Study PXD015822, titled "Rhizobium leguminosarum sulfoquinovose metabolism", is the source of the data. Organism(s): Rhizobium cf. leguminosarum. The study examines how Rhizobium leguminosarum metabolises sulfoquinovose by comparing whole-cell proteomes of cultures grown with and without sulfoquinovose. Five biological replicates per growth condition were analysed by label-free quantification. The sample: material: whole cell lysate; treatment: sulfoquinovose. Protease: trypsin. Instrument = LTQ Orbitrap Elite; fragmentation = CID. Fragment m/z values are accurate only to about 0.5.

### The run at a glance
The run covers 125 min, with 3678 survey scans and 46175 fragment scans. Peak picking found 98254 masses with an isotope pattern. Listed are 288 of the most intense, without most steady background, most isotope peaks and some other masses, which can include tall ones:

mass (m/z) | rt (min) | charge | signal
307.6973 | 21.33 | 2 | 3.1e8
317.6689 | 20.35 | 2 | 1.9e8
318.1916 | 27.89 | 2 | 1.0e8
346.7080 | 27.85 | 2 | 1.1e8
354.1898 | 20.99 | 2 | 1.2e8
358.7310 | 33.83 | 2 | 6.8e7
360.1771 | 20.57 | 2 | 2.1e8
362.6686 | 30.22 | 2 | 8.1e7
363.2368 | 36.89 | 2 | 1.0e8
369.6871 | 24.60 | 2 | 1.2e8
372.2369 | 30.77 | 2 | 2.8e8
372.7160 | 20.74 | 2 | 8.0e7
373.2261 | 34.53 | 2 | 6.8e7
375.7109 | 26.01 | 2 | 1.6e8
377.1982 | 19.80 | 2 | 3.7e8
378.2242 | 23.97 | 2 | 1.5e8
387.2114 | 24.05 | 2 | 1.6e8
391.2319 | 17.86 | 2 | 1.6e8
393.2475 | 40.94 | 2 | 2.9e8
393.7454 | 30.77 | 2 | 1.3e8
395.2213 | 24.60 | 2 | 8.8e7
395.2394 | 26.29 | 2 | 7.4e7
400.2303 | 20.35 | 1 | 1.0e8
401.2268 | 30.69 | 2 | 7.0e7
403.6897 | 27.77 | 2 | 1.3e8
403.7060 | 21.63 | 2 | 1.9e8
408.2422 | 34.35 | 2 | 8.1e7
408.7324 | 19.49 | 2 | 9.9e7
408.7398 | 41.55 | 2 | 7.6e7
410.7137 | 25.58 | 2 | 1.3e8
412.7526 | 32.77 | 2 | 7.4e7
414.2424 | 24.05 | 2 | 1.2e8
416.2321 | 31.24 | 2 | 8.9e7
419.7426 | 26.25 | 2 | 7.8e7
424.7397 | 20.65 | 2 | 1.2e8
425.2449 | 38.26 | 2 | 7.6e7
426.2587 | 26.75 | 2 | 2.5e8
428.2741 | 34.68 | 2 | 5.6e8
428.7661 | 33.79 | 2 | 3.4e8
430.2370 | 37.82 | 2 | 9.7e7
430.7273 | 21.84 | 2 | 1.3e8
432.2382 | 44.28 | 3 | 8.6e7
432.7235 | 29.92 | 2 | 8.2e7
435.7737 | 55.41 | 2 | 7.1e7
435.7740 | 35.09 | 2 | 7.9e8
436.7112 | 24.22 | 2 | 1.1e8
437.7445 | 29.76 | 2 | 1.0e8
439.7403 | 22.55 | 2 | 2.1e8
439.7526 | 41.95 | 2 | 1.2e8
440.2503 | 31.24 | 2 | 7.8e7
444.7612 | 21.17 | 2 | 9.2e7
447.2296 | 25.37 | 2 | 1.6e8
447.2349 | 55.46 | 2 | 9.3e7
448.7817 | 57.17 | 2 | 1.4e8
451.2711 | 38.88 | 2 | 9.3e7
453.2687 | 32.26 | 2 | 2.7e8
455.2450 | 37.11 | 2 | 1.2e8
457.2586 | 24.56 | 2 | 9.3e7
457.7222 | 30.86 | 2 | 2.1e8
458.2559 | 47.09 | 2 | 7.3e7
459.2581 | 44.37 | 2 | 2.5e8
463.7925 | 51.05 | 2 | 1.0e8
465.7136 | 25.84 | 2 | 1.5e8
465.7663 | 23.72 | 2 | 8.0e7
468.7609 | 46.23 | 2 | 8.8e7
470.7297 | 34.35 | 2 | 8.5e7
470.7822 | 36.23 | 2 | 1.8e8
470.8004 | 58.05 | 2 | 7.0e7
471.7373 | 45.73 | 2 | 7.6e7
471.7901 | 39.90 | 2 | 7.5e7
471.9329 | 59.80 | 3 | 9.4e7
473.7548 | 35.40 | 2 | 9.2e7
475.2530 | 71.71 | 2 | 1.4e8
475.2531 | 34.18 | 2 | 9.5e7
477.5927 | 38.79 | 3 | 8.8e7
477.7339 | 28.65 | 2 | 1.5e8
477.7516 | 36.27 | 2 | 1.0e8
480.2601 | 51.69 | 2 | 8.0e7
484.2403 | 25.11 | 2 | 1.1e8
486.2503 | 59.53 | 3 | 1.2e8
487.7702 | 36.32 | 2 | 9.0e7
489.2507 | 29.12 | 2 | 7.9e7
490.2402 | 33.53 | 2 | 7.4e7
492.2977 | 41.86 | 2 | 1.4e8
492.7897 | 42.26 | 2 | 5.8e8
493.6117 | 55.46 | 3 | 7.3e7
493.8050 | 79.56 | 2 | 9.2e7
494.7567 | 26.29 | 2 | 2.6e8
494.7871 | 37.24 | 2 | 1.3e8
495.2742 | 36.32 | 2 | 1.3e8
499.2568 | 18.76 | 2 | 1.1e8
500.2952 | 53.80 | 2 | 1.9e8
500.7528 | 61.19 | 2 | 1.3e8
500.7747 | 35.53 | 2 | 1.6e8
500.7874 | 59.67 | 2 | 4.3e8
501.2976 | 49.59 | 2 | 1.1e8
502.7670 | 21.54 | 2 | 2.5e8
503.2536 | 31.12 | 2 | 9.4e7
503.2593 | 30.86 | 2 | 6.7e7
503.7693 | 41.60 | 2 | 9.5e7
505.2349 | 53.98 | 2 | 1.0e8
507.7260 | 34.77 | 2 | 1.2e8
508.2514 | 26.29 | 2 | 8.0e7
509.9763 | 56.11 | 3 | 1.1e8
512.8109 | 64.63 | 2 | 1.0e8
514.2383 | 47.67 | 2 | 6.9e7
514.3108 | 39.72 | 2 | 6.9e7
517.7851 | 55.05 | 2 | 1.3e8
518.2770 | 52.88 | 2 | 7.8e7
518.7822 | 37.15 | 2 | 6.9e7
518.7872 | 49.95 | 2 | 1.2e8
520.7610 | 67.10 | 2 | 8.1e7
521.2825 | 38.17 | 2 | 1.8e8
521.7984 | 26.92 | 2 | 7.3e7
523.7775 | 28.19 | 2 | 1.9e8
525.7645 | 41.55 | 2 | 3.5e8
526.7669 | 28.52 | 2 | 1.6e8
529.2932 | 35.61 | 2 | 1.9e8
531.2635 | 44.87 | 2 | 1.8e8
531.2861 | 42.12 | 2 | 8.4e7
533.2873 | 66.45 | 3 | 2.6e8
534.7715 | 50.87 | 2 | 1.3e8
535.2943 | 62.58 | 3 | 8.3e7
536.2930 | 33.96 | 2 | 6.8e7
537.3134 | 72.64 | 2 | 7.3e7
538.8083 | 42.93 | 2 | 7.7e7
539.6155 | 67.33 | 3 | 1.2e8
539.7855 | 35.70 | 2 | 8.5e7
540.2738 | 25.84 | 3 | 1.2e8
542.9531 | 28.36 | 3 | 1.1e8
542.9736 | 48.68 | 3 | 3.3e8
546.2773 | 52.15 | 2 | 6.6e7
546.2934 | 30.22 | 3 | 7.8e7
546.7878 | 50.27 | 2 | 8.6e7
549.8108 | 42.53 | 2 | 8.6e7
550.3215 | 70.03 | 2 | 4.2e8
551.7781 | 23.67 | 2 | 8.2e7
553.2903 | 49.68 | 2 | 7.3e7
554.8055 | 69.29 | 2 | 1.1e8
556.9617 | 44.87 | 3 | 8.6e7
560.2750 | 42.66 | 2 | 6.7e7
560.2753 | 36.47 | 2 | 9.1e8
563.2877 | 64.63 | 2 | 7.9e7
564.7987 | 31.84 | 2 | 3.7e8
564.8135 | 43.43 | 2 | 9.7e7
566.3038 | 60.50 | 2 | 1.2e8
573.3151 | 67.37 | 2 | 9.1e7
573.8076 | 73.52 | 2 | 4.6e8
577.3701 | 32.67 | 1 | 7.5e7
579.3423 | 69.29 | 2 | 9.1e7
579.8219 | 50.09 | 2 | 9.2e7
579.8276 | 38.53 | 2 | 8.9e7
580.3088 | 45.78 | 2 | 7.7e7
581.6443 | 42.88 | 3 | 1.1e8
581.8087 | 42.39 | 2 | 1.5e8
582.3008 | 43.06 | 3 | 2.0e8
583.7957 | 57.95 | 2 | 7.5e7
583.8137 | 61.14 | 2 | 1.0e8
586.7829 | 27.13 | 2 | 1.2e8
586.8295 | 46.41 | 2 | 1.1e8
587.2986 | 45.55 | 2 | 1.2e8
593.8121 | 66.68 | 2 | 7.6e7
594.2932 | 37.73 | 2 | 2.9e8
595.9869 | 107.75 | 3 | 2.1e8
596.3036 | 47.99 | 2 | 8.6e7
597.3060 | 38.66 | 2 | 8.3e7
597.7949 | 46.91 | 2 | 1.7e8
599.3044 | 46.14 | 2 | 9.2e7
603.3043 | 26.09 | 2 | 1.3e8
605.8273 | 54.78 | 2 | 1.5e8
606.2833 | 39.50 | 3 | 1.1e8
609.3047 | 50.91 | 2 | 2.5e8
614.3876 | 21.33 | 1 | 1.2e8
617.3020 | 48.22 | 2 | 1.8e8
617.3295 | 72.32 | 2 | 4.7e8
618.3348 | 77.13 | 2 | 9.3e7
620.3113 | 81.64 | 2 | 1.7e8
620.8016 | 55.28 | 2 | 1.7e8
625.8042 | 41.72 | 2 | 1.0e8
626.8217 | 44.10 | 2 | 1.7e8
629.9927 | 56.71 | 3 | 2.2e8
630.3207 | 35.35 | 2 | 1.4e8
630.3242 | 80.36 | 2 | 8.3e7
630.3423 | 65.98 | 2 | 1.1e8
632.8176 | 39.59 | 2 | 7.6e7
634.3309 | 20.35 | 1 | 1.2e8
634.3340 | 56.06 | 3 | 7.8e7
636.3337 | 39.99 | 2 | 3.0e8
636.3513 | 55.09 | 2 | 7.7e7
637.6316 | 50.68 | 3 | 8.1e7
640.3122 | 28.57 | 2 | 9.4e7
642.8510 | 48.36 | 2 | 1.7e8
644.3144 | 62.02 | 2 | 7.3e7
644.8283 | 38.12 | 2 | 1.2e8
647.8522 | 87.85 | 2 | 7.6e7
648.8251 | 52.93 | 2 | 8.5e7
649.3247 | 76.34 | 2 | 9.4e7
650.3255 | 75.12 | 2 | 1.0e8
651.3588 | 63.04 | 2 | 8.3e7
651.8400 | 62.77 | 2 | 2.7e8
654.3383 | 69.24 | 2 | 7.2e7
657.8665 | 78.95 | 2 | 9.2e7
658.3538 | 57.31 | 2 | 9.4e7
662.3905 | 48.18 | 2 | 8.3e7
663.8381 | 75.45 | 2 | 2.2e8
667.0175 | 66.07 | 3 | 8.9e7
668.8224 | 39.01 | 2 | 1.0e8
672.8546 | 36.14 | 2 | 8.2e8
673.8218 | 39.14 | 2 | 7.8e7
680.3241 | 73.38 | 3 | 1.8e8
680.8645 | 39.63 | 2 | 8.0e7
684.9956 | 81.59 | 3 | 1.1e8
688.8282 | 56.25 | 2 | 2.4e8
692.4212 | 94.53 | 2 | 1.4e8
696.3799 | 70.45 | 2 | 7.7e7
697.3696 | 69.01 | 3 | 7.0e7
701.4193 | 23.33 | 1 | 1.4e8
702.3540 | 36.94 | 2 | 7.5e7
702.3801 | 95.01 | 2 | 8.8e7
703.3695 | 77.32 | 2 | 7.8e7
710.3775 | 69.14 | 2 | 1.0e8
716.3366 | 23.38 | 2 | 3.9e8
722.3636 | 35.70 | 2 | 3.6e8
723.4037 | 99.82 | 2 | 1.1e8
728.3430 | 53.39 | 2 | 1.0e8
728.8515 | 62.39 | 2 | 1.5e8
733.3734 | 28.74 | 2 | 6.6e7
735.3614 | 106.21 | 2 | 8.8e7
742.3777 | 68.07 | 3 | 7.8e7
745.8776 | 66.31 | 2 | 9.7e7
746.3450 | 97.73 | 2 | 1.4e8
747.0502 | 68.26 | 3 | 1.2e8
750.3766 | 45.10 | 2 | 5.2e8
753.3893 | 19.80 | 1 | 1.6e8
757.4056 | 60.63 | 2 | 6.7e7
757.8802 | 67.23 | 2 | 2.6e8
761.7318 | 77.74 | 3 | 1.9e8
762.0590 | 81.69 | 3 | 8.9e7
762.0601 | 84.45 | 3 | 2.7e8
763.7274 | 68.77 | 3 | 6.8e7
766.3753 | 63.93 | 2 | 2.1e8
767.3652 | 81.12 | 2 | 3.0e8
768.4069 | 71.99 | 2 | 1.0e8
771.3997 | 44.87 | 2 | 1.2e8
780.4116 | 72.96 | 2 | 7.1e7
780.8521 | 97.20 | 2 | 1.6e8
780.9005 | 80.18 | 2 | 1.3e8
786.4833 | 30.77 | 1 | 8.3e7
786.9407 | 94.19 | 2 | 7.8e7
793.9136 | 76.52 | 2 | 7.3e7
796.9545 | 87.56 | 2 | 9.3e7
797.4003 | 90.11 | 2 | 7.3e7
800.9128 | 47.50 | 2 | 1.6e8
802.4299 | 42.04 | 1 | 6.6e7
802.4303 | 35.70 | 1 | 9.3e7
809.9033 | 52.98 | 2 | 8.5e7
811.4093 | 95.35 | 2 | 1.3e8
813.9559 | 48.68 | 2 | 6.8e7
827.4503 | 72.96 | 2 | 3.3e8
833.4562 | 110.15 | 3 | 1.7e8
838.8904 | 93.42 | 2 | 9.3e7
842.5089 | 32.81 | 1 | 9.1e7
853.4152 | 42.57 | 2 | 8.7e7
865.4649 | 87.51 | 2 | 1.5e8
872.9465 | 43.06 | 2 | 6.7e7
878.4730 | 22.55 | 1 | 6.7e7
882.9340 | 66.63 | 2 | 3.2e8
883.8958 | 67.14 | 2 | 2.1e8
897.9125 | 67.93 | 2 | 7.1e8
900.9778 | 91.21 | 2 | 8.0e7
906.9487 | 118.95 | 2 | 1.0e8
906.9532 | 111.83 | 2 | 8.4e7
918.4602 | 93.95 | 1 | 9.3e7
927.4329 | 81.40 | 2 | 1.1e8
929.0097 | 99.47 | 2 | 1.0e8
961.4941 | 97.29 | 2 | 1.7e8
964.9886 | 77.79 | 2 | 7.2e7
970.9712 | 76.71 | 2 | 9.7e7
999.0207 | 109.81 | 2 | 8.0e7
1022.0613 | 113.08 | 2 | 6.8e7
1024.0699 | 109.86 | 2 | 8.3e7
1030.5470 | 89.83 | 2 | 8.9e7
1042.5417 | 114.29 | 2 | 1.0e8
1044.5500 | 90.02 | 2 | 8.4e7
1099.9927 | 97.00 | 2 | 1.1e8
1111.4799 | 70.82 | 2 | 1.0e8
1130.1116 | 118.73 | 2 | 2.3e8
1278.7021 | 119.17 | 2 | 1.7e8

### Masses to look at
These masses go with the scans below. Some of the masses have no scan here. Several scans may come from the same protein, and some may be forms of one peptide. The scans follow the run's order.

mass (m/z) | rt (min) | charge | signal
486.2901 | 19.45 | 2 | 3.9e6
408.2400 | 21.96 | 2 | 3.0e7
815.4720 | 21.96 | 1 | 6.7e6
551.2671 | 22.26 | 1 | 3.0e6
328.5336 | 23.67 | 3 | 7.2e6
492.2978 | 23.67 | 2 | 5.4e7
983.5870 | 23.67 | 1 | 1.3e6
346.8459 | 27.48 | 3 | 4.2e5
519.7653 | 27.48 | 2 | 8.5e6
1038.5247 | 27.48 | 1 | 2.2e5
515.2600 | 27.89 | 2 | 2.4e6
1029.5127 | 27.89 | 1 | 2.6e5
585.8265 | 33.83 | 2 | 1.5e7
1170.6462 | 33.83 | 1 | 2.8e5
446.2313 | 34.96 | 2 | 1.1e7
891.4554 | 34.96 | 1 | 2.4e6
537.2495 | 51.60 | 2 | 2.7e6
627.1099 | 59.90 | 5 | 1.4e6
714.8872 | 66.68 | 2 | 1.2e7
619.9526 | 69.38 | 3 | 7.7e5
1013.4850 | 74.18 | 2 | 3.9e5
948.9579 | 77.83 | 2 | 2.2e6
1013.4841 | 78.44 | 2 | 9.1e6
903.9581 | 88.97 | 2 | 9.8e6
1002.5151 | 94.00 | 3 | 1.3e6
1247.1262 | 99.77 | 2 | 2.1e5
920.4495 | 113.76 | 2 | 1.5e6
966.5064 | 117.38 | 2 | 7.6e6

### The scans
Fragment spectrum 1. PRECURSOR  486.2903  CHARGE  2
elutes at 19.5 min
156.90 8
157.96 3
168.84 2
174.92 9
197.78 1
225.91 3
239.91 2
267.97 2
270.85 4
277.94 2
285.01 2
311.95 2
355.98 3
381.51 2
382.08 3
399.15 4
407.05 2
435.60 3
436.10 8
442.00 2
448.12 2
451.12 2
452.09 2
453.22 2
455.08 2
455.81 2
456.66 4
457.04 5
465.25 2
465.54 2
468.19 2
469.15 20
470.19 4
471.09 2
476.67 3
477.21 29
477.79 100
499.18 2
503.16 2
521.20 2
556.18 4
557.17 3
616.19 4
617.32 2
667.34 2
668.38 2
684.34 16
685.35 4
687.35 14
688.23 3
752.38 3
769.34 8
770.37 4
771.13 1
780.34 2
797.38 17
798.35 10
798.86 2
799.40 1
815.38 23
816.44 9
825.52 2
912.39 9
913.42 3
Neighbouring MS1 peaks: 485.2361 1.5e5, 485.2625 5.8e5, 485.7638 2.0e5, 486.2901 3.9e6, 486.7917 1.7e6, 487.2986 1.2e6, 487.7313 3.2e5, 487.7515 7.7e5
Fragment matches:
174.92	y1 +R
503.16	y4 +SQI
616.19	y5 +I
687.35	y6 +A
815.38	y7 +Q
285.01	b2 +RQ
355.98	b3 +A
469.15	b4 +I
556.18	b5 +S
684.34	b6 +Q
797.38	b7 +I
156.90	y1-H2O
267.97	b2-NH3
452.09	b4-NH3
667.34	b6-NH3
780.34	b7-NH3
769.34	a7
477.21	precursor-H2O(2+)
470.19	b4 M+1
617.32	y5 M+1
685.35	b6 M+1
688.23	y6 M+1
798.35	b7 M+1
816.44	y7 M+1
Peptide matches:
1. RQAISQIR	firm

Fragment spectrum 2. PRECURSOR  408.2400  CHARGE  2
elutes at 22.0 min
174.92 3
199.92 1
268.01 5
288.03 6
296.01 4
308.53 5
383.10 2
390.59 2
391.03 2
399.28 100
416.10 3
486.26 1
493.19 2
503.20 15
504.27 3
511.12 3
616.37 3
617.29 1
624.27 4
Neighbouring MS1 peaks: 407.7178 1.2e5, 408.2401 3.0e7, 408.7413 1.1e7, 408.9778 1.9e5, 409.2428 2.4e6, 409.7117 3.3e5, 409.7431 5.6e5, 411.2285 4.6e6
Compared with scan 1, this peptide measures about 156.10 Da lighter. The peaks in common include that scan's y1, y4 and y5. Shifted by that mass: that scan's b3 to 199.92 (b2 here).
Fragment matches:
174.92	y1 +R
288.03	y2 +I
416.10	y3 +Q
503.20	y4 +S
616.37	y5 +I
308.53	y5(2+)
199.92	b2 +QA
296.01	b3-NH3
383.10	b4-NH3
511.12	b5-NH3
624.27	b6-NH3
399.28	precursor-H2O(2+)
504.27	y4 M+1
617.29	y5 M+1
Peptide matches:
1. QAISQIR	firm

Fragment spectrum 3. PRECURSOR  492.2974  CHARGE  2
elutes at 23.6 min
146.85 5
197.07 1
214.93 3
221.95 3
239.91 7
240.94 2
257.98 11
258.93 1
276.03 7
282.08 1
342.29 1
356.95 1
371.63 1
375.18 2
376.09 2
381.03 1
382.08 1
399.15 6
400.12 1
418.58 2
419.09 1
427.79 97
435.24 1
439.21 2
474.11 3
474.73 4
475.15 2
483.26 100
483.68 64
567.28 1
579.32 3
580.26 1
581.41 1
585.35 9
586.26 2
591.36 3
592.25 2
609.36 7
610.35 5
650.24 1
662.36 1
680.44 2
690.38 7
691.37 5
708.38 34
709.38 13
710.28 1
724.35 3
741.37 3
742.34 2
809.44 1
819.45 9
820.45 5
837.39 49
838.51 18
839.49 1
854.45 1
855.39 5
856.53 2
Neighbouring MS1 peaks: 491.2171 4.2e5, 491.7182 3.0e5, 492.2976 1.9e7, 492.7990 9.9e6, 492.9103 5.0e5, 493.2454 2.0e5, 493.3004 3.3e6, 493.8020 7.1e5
Fragment matches:
276.03	y2 +EK
375.18	y3 +V
585.35	y5 +PI
741.37	y6 +R
427.79	y7(2+) +I
399.15	b3 +EIR
609.36	b5 +PI
708.38	b6 +V
837.39	b7 +E
257.98	y2-H2O
724.35	y6-NH3
591.36	b5-H2O
690.38	b6-H2O
819.45	b7-H2O
680.44	a6
483.26	precursor-H2O(2+)
400.12	b3 M+1
586.26	y5 M+1
709.38	b6 M+1
838.51	b7 M+1
Peptide matches:
1. EIRPIVEK	good

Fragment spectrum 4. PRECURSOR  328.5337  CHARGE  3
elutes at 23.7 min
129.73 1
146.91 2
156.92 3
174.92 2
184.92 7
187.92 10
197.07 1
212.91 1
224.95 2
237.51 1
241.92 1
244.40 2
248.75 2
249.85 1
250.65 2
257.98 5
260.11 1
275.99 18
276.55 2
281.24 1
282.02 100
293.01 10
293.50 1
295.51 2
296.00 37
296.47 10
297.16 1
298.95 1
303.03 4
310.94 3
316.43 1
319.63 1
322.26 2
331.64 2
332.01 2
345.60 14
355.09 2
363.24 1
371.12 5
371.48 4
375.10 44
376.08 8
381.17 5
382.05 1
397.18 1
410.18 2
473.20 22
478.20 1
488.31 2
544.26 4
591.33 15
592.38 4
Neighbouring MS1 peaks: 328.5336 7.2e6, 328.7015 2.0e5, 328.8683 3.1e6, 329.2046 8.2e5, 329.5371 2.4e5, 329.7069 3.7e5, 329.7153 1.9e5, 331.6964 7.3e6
Fragment matches:
275.99	y2 +EK
375.10	y3 +V
187.92	y3(2+)
488.31	y4 +I
293.01	y5(2+) +P
381.17	b3-H2O
591.33	b5-H2O
296.00	b5-H2O(2+)
345.60	b6-H2O(2+)
376.08	y3 M+1
382.05	b3-H2O M+1
592.38	b5-H2O M+1
Peptide matches:
1. EIRPIVEK	firm

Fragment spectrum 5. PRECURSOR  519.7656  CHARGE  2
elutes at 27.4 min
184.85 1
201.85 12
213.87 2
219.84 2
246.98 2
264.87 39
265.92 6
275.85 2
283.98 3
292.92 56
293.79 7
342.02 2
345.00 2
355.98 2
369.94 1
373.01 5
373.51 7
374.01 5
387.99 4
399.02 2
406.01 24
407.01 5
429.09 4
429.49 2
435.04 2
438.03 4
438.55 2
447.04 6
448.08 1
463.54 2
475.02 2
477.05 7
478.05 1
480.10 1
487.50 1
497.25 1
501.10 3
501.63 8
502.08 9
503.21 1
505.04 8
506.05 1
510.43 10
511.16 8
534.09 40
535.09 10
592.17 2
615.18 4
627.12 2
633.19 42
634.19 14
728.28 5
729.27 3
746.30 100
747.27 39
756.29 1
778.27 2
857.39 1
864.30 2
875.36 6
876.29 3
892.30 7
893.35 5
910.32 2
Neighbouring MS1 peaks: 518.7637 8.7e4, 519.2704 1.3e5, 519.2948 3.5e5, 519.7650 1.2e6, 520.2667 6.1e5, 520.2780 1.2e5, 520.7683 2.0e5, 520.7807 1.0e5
Fragment matches:
283.98	y2 +HK
447.04	y3 +Y
534.09	y4 +S
633.19	y5 +V
746.30	y6 +L
373.51	y6(2+)
875.36	y7 +E
292.92	b2 +YE
406.01	b3 +L
505.04	b4 +V
592.17	b5 +S
892.30	b7 +YH
615.18	y5-H2O
728.28	y6-H2O
387.99	b3-H2O
264.87	a2
510.43	precursor-H2O(2+)
407.01	b3 M+1
448.08	y3 M+1
506.05	b4 M+1
535.09	y4 M+1
634.19	y5 M+1
747.27	y6 M+1
876.29	y7 M+1
893.35	b7 M+1
Peptide matches:
1. YELVSYHK	firm

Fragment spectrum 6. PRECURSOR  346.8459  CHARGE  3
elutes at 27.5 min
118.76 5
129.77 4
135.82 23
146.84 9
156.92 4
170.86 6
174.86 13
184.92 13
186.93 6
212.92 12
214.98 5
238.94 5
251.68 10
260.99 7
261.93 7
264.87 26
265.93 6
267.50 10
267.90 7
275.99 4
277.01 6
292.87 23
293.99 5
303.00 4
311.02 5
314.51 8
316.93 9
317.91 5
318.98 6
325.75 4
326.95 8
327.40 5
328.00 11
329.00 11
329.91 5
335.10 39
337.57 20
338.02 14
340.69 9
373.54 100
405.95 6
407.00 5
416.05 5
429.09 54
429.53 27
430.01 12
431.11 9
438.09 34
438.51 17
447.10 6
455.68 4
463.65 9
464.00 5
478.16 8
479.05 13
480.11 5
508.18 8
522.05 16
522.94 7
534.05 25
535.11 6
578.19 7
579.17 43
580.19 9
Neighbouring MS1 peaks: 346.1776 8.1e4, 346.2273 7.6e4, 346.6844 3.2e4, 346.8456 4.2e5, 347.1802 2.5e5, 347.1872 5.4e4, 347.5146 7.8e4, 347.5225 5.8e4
Fragment matches:
267.50	y4(2+)
373.54	y6(2+) +LV
438.09	y7(2+) +E
429.09	y3-H2O or y7-H2O(2+)
Peptide matches:
1. YELVSYHK	firm

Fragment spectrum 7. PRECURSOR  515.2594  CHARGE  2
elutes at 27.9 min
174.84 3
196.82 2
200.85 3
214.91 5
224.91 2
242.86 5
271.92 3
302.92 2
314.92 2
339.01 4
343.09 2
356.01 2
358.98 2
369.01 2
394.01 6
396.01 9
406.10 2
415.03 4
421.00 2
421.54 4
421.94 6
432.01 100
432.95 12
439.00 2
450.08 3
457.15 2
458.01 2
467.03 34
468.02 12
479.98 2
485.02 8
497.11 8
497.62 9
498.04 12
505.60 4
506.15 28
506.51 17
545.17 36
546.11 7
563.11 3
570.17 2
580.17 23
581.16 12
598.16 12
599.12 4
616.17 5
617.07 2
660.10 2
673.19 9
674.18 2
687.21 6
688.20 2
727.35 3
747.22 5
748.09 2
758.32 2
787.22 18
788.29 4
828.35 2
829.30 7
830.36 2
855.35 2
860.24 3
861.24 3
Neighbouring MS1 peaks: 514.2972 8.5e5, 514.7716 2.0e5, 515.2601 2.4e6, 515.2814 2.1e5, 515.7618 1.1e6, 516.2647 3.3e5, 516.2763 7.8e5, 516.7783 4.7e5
Fragment matches:
174.84	y1 +R
432.01	y3 +PC(+57.02)
545.17	y4 +L
616.17	y5 +A
673.19	y6 +G
787.22	y7 +N
394.01	y7(2+)
485.02	b5
598.16	b6 +L
855.35	b8 +PC(+57.02)
415.03	y3-NH3
224.91	b2-H2O
339.01	b3-H2O
396.01	b4-H2O
467.03	b5-H2O
580.17	b6-H2O
214.91	a2
570.17	a6
506.15	precursor-H2O(2+)
432.95	y3 M+1
546.11	y4 M+1
617.07	y5 M+1
674.18	y6 M+1
788.29	y7 M+1
Peptide matches:
1. EINGALPC(+57.02)R	firm

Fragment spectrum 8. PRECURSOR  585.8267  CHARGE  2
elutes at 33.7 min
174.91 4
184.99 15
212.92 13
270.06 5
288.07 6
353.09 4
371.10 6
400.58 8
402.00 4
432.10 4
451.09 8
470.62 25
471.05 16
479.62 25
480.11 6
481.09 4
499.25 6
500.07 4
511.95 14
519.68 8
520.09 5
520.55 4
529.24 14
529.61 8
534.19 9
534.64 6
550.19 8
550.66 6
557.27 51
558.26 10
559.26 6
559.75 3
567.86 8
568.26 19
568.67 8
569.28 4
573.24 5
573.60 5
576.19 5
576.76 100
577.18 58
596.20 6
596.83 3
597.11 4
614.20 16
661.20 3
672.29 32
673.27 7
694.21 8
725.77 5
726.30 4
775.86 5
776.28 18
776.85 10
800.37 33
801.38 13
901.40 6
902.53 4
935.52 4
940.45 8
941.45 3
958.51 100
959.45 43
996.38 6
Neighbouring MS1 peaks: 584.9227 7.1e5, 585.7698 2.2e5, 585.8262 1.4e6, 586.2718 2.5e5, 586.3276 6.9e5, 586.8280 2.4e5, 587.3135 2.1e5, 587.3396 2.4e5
Fragment matches:
174.91	y1 +R
288.07	y2 +I
557.27	y5 +PTA
672.29	y6 +D
800.37	y7 +Q
400.58	y7(2+)
901.40	y8 +T
958.51	y9 +G
479.62	y9(2+)
529.24	y10(2+) +V
371.10	b4
499.25	b5 +Q
614.20	b6 +D
996.38	b10
940.45	y9-H2O
353.09	b4-H2O
596.20	b6-H2O
694.21	b7-NH3
184.99	a2
576.76	precursor-H2O(2+)
558.26	y5 M+1
673.27	y6 M+1
801.38	y7 M+1
902.53	y8 M+1
959.45	y9 M+1
Peptide matches:
1. LVGTQDPTAIR	firm

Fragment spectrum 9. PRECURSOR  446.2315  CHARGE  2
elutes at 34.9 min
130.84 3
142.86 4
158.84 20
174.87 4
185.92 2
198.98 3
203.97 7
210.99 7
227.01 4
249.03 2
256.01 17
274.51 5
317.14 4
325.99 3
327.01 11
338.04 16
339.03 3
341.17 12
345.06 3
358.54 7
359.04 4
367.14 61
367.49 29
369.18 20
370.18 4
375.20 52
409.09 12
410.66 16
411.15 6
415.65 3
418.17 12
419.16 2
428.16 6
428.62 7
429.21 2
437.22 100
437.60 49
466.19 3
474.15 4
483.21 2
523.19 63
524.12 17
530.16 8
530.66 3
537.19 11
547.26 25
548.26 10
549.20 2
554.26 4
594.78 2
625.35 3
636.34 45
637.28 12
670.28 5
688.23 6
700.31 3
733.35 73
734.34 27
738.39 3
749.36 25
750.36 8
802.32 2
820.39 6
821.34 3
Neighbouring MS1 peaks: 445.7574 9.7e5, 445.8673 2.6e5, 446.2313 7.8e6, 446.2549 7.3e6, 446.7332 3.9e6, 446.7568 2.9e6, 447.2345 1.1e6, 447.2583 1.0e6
Fragment matches:
203.97	y2 +GK
418.17	y4 +TL
547.26	y5 +E
733.35	y6 +W
367.14	y6(2+)
820.39	y7 +S
410.66	y7(2+)
345.06	b3 +ASW
474.15	b4 +E
688.23	b6 +TL
530.16	y5-NH3
802.32	y7-H2O
327.01	b3-H2O
670.28	b6-H2O
437.22	precursor-H2O(2+)
419.16	y4 M+1
548.26	y5 M+1
734.34	y6 M+1
821.34	y7 M+1
Peptide matches:
1. ASWETLGK	firm

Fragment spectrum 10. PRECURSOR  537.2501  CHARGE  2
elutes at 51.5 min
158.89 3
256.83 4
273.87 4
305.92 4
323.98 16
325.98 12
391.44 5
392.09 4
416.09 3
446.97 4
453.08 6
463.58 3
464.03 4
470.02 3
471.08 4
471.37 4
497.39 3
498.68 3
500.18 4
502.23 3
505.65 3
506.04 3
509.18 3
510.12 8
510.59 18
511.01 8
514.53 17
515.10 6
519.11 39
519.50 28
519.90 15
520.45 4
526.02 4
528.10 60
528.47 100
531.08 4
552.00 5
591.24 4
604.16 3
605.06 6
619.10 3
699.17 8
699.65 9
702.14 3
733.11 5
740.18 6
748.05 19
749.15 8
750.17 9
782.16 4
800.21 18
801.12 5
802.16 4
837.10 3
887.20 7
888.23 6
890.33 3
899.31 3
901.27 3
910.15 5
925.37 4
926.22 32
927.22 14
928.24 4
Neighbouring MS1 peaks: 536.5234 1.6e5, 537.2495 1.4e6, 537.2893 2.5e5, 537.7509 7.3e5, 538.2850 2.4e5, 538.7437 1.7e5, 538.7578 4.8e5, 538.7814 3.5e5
Fragment matches: -
Peptide matches: no peptide assigned

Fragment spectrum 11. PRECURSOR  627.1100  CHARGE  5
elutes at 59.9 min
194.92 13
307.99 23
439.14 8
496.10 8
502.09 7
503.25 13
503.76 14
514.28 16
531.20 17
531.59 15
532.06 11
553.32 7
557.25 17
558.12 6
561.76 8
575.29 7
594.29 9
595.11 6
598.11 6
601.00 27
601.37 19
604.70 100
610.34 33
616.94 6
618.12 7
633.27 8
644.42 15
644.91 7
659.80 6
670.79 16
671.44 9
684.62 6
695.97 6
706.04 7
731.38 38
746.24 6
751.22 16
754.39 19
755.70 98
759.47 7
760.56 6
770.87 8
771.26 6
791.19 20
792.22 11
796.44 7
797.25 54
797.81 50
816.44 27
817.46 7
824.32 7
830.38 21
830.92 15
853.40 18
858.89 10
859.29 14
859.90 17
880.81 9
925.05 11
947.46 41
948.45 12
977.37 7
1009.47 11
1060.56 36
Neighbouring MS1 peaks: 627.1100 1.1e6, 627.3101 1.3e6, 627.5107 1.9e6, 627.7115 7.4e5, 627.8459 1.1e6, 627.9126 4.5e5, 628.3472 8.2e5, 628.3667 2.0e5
Fragment matches:
644.42	y6
759.47	y7 +D
1009.47	y9 +SY
770.87	y14(2+)
754.39	y21(3+)
797.25	y22(3+) +E
695.97	b12(2+)
796.44	b15(2+) +GGS
531.59	b15(3+)
880.81	b17(2+) +PA
670.79	b19(3+) +IH
557.25	b5 or y5
830.38	y23(3+) or b23(3+)
859.29	y24(3+) or b24(3+)
Peptide matches:
1. IPADC(+57.02)SVEFHPHGGSPAIHLSYDSPVLTK	firm

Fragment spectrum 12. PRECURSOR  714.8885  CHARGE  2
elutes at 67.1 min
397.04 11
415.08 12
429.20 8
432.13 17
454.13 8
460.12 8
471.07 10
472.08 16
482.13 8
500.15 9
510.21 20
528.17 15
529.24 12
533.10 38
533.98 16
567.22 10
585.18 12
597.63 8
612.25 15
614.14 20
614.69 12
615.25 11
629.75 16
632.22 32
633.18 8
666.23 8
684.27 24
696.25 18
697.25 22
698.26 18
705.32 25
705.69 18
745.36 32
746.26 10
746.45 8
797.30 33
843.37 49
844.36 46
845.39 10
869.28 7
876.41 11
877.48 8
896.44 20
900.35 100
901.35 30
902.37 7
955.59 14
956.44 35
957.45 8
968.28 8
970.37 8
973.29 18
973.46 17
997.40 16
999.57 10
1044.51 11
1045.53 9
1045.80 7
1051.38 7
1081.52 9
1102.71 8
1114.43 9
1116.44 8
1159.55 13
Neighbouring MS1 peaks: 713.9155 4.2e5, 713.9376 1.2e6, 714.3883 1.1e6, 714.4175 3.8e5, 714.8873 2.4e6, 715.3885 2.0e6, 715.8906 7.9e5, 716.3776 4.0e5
Fragment matches:
432.13	y4
533.10	y5 +T
632.22	y6 +V
745.36	y7 +I
844.36	y8 +V
973.29	y9 +E
1159.55	y11 +GE
629.75	y12(2+) +V
585.18	b6
684.27	b7 +V
797.30	b8 +I
896.44	b9 +V
997.40	b10 +T
415.08	y4-NH3
956.44	y9-NH3
567.22	b6-H2O
666.23	b7-H2O
1051.38	b11-NH3
705.69	precursor-H2O(2+)
533.98	y5 M+1
633.18	y6 M+1
746.26	y7 M+1
845.39	y8 M+1
957.45	y9-NH3 M+1
Peptide matches:
1. GLVGEEVIVTAADR	firm

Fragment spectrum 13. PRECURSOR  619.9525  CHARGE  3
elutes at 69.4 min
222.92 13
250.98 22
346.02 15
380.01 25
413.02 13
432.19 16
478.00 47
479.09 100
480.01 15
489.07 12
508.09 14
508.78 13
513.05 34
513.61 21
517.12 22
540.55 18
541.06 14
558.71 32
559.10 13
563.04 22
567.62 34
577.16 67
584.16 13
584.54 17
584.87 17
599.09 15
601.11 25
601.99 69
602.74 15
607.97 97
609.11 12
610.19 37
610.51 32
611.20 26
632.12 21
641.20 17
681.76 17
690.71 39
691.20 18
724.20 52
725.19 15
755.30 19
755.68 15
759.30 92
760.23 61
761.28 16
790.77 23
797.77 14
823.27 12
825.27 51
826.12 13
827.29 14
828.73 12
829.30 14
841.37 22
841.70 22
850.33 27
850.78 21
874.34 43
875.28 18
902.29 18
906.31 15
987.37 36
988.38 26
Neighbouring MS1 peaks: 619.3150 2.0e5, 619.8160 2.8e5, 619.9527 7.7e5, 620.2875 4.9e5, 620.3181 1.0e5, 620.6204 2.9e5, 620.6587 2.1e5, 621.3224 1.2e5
Fragment matches:
478.00	y4
577.16	y5 +V
724.20	y6 +F
825.27	y7 +T
479.09	y8(2+) +M
599.09	y10(2+) +QL
850.33	y15(2+)
601.11	y16(3+) +T
902.29	b9
517.12	b10(2+) +M
567.62	b11(2+) +T
641.20	b12(2+) +F
690.71	b13(2+) +V
755.30	b14(2+) +E
790.77	b15(2+) +A
558.71	b11-H2O(2+)
725.19	y6 M+1
826.12	y7 M+1
Peptide matches:
1. GTSDDKGQLMTFVEACR	firm

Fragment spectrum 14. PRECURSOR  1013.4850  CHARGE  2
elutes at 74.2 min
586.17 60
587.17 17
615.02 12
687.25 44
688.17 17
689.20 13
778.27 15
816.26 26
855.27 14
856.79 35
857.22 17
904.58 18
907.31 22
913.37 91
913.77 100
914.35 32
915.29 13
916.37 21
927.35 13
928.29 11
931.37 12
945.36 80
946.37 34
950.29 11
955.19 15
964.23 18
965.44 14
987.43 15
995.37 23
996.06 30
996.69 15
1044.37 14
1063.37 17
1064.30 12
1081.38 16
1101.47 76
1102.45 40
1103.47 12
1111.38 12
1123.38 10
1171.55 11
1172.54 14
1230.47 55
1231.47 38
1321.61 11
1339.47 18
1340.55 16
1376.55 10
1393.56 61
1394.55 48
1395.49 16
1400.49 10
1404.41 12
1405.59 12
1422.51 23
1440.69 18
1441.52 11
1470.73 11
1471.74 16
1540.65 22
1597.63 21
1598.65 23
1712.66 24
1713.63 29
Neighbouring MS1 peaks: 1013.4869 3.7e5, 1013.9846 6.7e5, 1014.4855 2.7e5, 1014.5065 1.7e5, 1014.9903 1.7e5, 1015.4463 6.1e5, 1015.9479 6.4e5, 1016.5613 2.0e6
Fragment matches:
586.17	y5
687.25	y6 +T
816.26	y7 +E
945.36	y8 +E
1044.37	y9 +V
1101.47	y10 +G
1081.38	b10
1339.47	b12 +EE
1440.69	b13 +T
927.35	y8-H2O
907.31	b8-H2O
1063.37	b10-H2O
1422.51	b13-H2O
587.17	y5 M+1
688.17	y6 M+1
946.37	y8 M+1
1064.30	b10-H2O M+1
1102.45	y10 M+1
1340.55	b12 M+1
1441.52	b13 M+1
Peptide matches:
1. ITLDGFYDGVEETPDNIK	good

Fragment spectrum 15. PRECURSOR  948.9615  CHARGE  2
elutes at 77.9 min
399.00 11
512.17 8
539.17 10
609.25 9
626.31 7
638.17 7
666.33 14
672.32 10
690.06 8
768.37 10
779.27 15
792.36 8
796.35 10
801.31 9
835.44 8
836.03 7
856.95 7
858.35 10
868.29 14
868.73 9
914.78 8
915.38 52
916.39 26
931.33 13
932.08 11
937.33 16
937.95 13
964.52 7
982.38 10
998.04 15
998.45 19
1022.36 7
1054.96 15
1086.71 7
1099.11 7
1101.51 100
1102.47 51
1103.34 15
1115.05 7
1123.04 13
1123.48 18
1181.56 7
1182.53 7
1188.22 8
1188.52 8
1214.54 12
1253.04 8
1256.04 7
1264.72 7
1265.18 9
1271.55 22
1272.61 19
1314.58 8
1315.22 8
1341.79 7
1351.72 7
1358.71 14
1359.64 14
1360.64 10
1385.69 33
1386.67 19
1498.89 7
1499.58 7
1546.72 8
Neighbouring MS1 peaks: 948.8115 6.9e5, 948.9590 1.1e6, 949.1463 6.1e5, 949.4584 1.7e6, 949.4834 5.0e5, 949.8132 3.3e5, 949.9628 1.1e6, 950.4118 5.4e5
Fragment matches:
638.17	y6
801.31	y7 +Y
858.35	y8 +G
915.38	y9 +G
1101.51	y10 +W
1214.54	y11 +I
1271.55	y12 +G
1385.69	y13 +N
512.17	b5
626.31	b6 +N
796.35	b8 +GI
982.38	b9 +W
1360.64	b13
1546.72	b15 +GE
609.25	b6-NH3
666.33	b7-NH3
779.27	b8-NH3
964.52	b9-H2O
1022.36	b10-NH3
768.37	a8
916.39	y9 M+1
1102.47	y10 M+1
1272.61	y12 M+1
1386.67	y13 M+1
Peptide matches:
1. PTAEINGIWGGYTGEGFK	firm

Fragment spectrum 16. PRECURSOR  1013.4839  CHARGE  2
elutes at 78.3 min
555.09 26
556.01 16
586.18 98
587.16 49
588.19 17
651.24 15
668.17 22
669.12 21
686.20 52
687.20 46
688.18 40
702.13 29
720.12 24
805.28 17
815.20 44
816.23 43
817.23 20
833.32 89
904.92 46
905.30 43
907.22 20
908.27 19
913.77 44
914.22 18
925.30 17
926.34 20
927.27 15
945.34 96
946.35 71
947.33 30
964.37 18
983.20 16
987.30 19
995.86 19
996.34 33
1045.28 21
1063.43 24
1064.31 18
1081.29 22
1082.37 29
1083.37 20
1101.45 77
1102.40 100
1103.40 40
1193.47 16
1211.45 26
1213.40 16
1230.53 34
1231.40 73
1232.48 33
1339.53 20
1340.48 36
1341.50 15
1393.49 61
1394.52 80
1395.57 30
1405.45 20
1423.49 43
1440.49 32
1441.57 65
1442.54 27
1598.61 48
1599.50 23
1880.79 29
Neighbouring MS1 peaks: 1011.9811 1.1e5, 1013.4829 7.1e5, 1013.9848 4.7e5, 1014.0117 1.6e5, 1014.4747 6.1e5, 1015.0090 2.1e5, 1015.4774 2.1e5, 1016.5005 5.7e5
The same precursor as scan 14, but 4 min later. Recurring here: scan 14's b10, b12, b13, y5, y8 and y10.
Fragment matches:
586.18	y5
945.34	y8 +EET
1101.45	y10 +GV
925.30	b8
1081.29	b10 +GV
1339.53	b12 +EE
1440.49	b13 +T
907.22	b8-H2O
964.37	b9-H2O
1063.43	b10-H2O
587.16	y5 M+1
946.35	y8 M+1
1064.31	b10-H2O M+1
Peptide matches:
1. ITLDGFYDGVEETPDNIK	good

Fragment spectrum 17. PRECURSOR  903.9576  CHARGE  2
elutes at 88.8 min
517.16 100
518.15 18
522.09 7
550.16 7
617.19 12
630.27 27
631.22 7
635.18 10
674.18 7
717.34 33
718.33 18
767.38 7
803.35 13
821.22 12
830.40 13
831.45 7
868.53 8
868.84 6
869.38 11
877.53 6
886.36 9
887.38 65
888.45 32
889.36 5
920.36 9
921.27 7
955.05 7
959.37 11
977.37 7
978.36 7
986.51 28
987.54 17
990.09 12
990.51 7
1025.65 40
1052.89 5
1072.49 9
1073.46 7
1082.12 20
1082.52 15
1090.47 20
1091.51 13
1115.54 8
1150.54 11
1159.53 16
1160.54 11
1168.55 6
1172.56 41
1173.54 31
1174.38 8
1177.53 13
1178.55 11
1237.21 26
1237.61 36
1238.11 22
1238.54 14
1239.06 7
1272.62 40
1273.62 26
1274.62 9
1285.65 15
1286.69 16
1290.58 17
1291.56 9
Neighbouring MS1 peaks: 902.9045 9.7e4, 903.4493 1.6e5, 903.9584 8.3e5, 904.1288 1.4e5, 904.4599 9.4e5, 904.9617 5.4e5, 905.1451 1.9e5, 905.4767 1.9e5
Fragment matches:
517.16	y5
630.27	y6 +I
717.34	y7 +S
830.40	y8 +L
887.38	y9 +G
986.51	y10 +V
1115.54	y11 +E
1172.56	y12 +G
1285.65	y13 +L
522.09	b5
635.18	b6 +L
821.22	b8 +GE
920.36	b9 +V
977.37	b10 +G
1090.47	b11 +L
1177.53	b12 +S
1290.58	b13 +I
869.38	y9-H2O
617.19	b6-H2O
674.18	b7-H2O
803.35	b8-H2O
959.37	b10-H2O
1072.49	b11-H2O
1159.53	b12-H2O
1272.62	b13-H2O
518.15	y5 M+1
631.22	y6 M+1
718.33	y7 M+1
831.45	y8 M+1
888.45	y9 M+1
987.54	y10 M+1
1091.51	b11 M+1
1160.54	b12-H2O M+1
1173.54	y12 M+1
1178.55	b12 M+1
1273.62	b13-H2O M+1
1291.56	b13 M+1
Peptide matches:
1. TADSFLGEVGLSIPSGEK	firm

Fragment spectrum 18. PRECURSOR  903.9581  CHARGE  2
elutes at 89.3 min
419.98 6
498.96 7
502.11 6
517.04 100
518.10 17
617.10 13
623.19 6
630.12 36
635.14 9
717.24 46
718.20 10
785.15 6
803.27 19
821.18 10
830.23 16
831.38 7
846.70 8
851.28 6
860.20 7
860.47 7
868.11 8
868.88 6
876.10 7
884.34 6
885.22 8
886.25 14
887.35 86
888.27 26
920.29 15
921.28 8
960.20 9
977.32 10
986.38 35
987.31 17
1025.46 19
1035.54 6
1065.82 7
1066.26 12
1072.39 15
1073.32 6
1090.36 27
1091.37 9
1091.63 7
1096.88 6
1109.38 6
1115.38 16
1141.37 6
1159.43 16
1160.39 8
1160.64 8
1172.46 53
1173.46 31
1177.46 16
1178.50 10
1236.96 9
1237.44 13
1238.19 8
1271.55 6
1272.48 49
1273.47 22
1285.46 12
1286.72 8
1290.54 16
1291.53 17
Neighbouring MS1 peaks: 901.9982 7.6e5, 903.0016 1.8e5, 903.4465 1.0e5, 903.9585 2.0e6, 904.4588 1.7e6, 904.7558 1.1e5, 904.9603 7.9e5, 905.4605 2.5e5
Same precursor as scan 17. Shared peaks include that scan's y6, y7, y8, y9, y10, y11, y12 and y13.
Fragment matches:
419.98	y4
517.04	y5 +P
630.12	y6 +I
717.24	y7 +S
830.23	y8 +L
887.35	y9 +G
986.38	y10 +V
1115.38	y11 +E
1172.46	y12 +G
1285.46	y13 +L
635.14	b6
821.18	b8 +GE
920.29	b9 +V
977.32	b10 +G
1090.36	b11 +L
1177.46	b12 +S
1290.54	b13 +I
617.10	b6-H2O
803.27	b8-H2O
1072.39	b11-H2O
1159.43	b12-H2O
1272.48	b13-H2O
518.10	y5 M+1
718.20	y7 M+1
831.38	y8 M+1
888.27	y9 M+1
921.28	b9 M+1
987.31	y10 M+1
1073.32	b11-H2O M+1
1091.37	b11 M+1
1160.39	b12-H2O M+1
1173.46	y12 M+1
1178.50	b12 M+1
1273.47	b13-H2O M+1
Peptide matches:
1. TADSFLGEVGLSIPSGEK	firm

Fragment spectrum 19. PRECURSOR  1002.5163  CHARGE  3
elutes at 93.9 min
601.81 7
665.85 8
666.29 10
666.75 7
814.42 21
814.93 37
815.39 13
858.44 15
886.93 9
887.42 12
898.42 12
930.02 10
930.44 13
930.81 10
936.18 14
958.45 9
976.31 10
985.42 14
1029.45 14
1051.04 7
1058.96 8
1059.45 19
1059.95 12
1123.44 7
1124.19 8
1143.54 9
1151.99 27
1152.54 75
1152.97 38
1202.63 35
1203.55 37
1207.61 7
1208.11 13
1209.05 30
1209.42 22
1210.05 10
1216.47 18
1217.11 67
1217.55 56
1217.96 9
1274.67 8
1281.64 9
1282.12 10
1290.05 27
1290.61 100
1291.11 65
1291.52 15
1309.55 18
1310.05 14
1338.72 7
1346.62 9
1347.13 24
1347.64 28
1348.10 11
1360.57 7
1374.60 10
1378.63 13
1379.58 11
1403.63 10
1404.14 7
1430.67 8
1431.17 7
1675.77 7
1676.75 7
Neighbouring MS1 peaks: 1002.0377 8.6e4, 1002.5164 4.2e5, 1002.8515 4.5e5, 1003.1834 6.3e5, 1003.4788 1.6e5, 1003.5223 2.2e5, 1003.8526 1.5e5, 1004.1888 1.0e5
Fragment matches:
958.45	y9
1202.63	y11 +PF
601.81	y11(2+)
665.85	y12(2+) +K
814.93	y15(2+) +PSL
858.44	y16(2+) +S
886.93	y17(2+) +G
930.02	y18(2+) +S
1059.45	y20(2+) +EE
1123.44	y21(2+) +E
1152.54	y22(2+) +G
1290.61	y24(2+) +FE
1347.13	y25(2+) +L
898.42	y25(3+)
1403.63	y26(2+) +I
1378.63	b13
1675.77	b16 +PSL
1309.55	b25(2+)
1430.67	b27(2+) +EL
1207.61	y23-H2O(2+)
1360.57	b13-H2O
1216.47	b11-H2O or y23(2+)
1379.58	b13 M+1
1676.75	b16 M+1
Peptide matches:
1. VTILFEGEEESGSPSLKPFLEANAAELK	firm

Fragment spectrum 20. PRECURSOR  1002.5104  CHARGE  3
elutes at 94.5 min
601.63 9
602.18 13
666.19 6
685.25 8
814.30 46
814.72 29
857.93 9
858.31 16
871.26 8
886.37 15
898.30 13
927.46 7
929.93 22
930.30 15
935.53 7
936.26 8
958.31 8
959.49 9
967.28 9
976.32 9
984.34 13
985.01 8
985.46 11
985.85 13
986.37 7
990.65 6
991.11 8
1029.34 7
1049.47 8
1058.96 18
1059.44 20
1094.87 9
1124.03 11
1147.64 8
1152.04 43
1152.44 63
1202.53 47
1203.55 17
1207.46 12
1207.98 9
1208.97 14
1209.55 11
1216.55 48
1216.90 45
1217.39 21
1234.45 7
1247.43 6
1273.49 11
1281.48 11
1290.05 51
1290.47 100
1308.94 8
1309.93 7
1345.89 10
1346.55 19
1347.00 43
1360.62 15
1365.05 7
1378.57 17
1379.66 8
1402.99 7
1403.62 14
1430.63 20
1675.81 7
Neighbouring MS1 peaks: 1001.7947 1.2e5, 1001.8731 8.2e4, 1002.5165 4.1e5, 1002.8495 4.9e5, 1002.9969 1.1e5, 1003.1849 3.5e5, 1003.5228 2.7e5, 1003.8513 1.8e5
The same precursor as scan 19. Shared peaks include that scan's y16(2+), y18(2+), y20(2+), y22(2+), y24(2+), y25(2+), y25(3+) and y26(2+).
Fragment matches:
958.31	y9
1202.53	y11 +PF
666.19	y12(2+) +K
814.30	y15(2+) +PSL
858.31	y16(2+) +S
886.37	y17(2+) +G
930.30	y18(2+) +S
1059.44	y20(2+) +EE
1124.03	y21(2+) +E
1152.44	y22(2+) +G
1216.55	y23(2+) +E
1290.47	y24(2+) +F
1347.00	y25(2+) +L
898.30	y25(3+)
1403.62	y26(2+) +I
1147.64	b10
1234.45	b11 +S
1378.57	b13 +GS
1675.81	b16 +PSL
1430.63	b27(2+)
685.25	b6-H2O
1360.62	b13-H2O
990.65	a9
1273.49	b24(2+) or b12-H2O
1203.55	y11 M+1
1379.66	b13 M+1
Peptide matches:
1. VTILFEGEEESGSPSLKPFLEANAAELK	good

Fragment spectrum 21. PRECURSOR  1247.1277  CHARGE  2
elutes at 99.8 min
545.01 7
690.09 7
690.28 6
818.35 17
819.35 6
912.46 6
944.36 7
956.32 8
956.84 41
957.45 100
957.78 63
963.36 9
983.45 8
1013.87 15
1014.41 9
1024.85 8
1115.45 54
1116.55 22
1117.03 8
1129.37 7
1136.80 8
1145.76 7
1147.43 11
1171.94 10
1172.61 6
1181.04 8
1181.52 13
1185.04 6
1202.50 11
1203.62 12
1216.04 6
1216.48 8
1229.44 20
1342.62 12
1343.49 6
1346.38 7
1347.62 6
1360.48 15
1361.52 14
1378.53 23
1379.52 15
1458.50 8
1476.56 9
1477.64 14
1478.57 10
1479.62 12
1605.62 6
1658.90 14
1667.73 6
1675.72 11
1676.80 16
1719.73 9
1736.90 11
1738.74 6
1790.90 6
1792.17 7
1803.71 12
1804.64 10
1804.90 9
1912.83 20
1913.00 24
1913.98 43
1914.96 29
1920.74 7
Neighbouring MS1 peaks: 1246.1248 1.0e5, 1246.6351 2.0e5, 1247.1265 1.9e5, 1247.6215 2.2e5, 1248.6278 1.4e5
Against scan 20, the neutral mass is about 512.27 Da lighter. Shared peaks include scan 20's b10, b13 and b16. Moved by the same mass: scan 20's y11 to 690.28 (y6 here).
Fragment matches:
690.28	y6
818.35	y7 +K
1115.45	y10 +PSL
1202.50	y11 +S
1790.90	y17
1147.43	b10
1378.53	b13 +SGS
1675.72	b16 +PSL
1803.71	b17 +K
1181.04	b22(2+)
1129.37	b10-H2O
1216.48	b11-H2O
1360.48	b13-H2O
819.35	y7 M+1
1116.55	y10 M+1
1361.52	b13-H2O M+1
1379.52	b13 M+1
1804.64	b17 M+1
Peptide matches:
1. VTILFEGEEESGSPSLKPFLEAN	good

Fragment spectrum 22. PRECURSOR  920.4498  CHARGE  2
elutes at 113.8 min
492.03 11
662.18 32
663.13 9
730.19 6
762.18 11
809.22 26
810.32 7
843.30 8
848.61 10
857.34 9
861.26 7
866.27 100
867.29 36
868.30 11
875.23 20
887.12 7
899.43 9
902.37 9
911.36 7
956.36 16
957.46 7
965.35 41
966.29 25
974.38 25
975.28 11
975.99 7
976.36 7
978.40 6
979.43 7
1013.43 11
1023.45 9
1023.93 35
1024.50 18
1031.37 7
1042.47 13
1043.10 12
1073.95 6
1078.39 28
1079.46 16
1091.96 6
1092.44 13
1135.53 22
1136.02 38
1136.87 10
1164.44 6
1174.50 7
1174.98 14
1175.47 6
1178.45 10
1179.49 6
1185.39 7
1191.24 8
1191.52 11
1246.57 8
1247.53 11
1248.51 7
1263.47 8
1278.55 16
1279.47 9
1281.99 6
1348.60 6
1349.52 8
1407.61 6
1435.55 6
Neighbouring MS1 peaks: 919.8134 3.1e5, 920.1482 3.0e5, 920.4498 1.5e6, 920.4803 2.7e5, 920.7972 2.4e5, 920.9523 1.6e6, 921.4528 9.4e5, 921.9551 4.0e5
Fragment matches:
492.03	y4
662.18	y6 +GL
809.22	y7 +F
866.27	y8 +G
965.35	y9 +V
1078.39	y10 +L
1191.52	y11 +L
1278.55	y12 +S
762.18	b7
875.23	b8 +L
974.38	b9 +V
1031.37	b10 +G
1178.45	b11 +F
1348.60	b13 +GL
1435.55	b14 +S
1174.50	y11-NH3
857.34	b8-H2O
956.36	b9-H2O
1013.43	b10-H2O
911.36	precursor-H2O(2+)
663.13	y6 M+1
810.32	y7 M+1
867.29	y8 M+1
957.46	b9-H2O M+1
966.29	y9 M+1
975.28	b9 M+1
1079.46	y10 M+1
1179.49	b11 M+1
1279.47	y12 M+1
Peptide matches:
1. MLGMESLLVGFGLSDDR	firm

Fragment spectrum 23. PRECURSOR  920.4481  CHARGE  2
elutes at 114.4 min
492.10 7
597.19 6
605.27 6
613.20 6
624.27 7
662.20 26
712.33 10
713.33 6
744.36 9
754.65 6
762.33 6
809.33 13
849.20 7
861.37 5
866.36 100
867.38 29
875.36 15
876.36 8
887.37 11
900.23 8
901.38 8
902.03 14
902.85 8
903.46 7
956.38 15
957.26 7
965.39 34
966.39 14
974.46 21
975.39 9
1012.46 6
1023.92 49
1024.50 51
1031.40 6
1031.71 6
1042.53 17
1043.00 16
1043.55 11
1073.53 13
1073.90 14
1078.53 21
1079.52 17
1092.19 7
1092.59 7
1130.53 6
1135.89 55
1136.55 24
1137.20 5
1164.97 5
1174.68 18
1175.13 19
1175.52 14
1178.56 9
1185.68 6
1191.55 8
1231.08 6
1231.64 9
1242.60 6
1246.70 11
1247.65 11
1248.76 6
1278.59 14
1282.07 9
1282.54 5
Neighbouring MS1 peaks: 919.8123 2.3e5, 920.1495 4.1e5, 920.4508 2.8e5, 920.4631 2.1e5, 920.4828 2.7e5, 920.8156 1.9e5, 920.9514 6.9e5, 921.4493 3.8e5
The same precursor as scan 22. Recurring here: scan 22's y4, y6, y7, y8, y9, y10, y11 and y12.
Fragment matches:
492.10	y4
605.27	y5 +L
662.20	y6 +G
809.33	y7 +F
866.36	y8 +G
965.39	y9 +V
1078.53	y10 +L
1191.55	y11 +L
1278.59	y12 +S
762.33	b7
875.36	b8 +L
974.46	b9 +V
1031.40	b10 +G
1178.56	b11 +F
744.36	b7-H2O
956.38	b9-H2O
867.38	y8 M+1
876.36	b8 M+1
957.26	b9-H2O M+1
966.39	y9 M+1
975.39	b9 M+1
1079.52	y10 M+1
Peptide matches:
1. MLGMESLLVGFGLSDDR	firm

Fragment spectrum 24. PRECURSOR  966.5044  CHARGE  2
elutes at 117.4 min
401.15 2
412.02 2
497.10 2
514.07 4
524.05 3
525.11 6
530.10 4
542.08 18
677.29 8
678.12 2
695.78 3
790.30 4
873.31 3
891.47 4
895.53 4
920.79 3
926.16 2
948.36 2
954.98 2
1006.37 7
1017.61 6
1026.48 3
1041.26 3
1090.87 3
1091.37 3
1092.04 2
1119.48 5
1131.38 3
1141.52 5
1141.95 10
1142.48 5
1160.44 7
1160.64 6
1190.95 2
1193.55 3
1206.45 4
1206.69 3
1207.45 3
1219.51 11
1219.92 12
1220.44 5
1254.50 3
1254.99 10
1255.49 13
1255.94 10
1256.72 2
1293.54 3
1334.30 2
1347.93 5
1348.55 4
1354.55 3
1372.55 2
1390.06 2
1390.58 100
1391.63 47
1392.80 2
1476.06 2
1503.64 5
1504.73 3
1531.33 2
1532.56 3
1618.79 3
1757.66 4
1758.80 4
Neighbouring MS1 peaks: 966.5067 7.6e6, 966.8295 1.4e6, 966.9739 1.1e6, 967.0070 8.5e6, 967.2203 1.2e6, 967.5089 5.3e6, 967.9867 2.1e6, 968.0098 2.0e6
Fragment matches:
401.15	y3 +LLR
530.10	y4 +E
677.29	y5 +F
790.30	y6 +L
891.47	y7 +T
1006.37	y8 +D
1119.48	y9 +L
1206.45	y10 +S
1293.54	y11 +S
1390.58	y12 +P
695.78	y12(2+)
1503.64	y13 +L
542.08	b5
926.16	b9
1041.26	b10 +D
1255.49	b12 +TL
1757.66	b16
1372.55	y12-H2O
412.02	b4-NH3
524.05	b5-H2O
525.11	b5-NH3
514.07	a5
678.12	y5 M+1
1391.63	y12 M+1
1504.73	y13 M+1
1758.80	b16 M+1
Peptide matches:
1. ADQNLPSSLDTLFELLR	firm

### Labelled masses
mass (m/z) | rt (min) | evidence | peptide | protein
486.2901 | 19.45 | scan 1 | RQAISQIR | rplQ
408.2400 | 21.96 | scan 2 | QAISQIR | rplQ
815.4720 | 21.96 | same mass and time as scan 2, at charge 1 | QAISQIR | rplQ
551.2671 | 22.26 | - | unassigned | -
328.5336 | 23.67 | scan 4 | EIRPIVEK | rplQ
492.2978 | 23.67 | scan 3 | EIRPIVEK | rplQ
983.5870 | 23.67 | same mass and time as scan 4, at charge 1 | EIRPIVEK | rplQ
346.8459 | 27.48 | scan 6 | YELVSYHK | M20/M25/M40 family metallo-hydrolase (A0A7Y2RA57)
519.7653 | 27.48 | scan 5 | YELVSYHK | M20/M25/M40 family metallo-hydrolase (A0A7Y2RA57)
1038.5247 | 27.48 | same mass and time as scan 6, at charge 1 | YELVSYHK | M20/M25/M40 family metallo-hydrolase (A0A7Y2RA57)
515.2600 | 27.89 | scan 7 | EINGALPC(+57.02)R | M20/M25/M40 family metallo-hydrolase (A0A7Y2RA57)
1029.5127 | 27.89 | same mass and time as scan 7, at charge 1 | EINGALPC(+57.02)R | M20/M25/M40 family metallo-hydrolase (A0A7Y2RA57)
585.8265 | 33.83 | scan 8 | LVGTQDPTAIR | M20/M25/M40 family metallo-hydrolase (A0A7Y2RA57)
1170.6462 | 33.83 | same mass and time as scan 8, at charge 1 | LVGTQDPTAIR | M20/M25/M40 family metallo-hydrolase (A0A7Y2RA57)
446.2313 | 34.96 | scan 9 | ASWETLGK | M20/M25/M40 family metallo-hydrolase (A0A7Y2RA57)
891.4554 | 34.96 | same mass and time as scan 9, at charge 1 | ASWETLGK | M20/M25/M40 family metallo-hydrolase (A0A7Y2RA57)
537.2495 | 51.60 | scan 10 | unassigned | -
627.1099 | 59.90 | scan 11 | IPADC(+57.02)SVEFHPHGGSPAIHLSYDSPVLTK | a variant or close relative of M20/M25/M40 family metallo-hydrolase (A0A7Y2RA57)
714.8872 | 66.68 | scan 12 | GLVGEEVIVTAADR | M20/M25/M40 family metallo-hydrolase (A0A7Y2RA57)
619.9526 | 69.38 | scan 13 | GTSDDKGQLMTFVEACR | M20/M25/M40 family metallo-hydrolase (A0A7Y2RA57)
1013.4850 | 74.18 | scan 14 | ITLDGFYDGVEETPDNIK | M20/M25/M40 family metallo-hydrolase (A0A7Y2RA57)
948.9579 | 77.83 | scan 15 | PTAEINGIWGGYTGEGFK | M20/M25/M40 family metallo-hydrolase (A0A7Y2RA57)
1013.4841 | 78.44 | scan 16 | ITLDGFYDGVEETPDNIK | M20/M25/M40 family metallo-hydrolase (A0A7Y2RA57)
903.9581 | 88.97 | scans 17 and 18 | TADSFLGEVGLSIPSGEK | M20/M25/M40 family metallo-hydrolase (A0A7Y2RA57)
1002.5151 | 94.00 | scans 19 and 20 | VTILFEGEEESGSPSLKPFLEANAAELK | M20/M25/M40 family metallo-hydrolase (A0A7Y2RA57)
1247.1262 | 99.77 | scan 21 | VTILFEGEEESGSPSLKPFLEAN | M20/M25/M40 family metallo-hydrolase (A0A7Y2RA57)
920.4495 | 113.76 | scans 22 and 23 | MLGMESLLVGFGLSDDR | M20/M25/M40 family metallo-hydrolase (A0A7Y2RA57)
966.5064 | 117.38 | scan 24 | ADQNLPSSLDTLFELLR | M20/M25/M40 family metallo-hydrolase (A0A7Y2RA57)

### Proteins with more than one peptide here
- Scans 1, 2, 3 and 4: 3 peptides of Large ribosomal subunit protein bL17 (rplQ, B5ZZ58, Rhizobium leguminosarum). These scans cover residues 43-50 and 64-71 of its 140 residues.
- Scans 5, 6, 7, 8, 9, 11, 12, 13, 14, 15, 16, 17, 18, 19, 20, 21, 22, 23 and 24: 14 peptides of M20/M25/M40 family metallo-hydrolase (HLI17_27990, A0A7Y2RA57, Rhizobium laguerreae) or of its close relatives.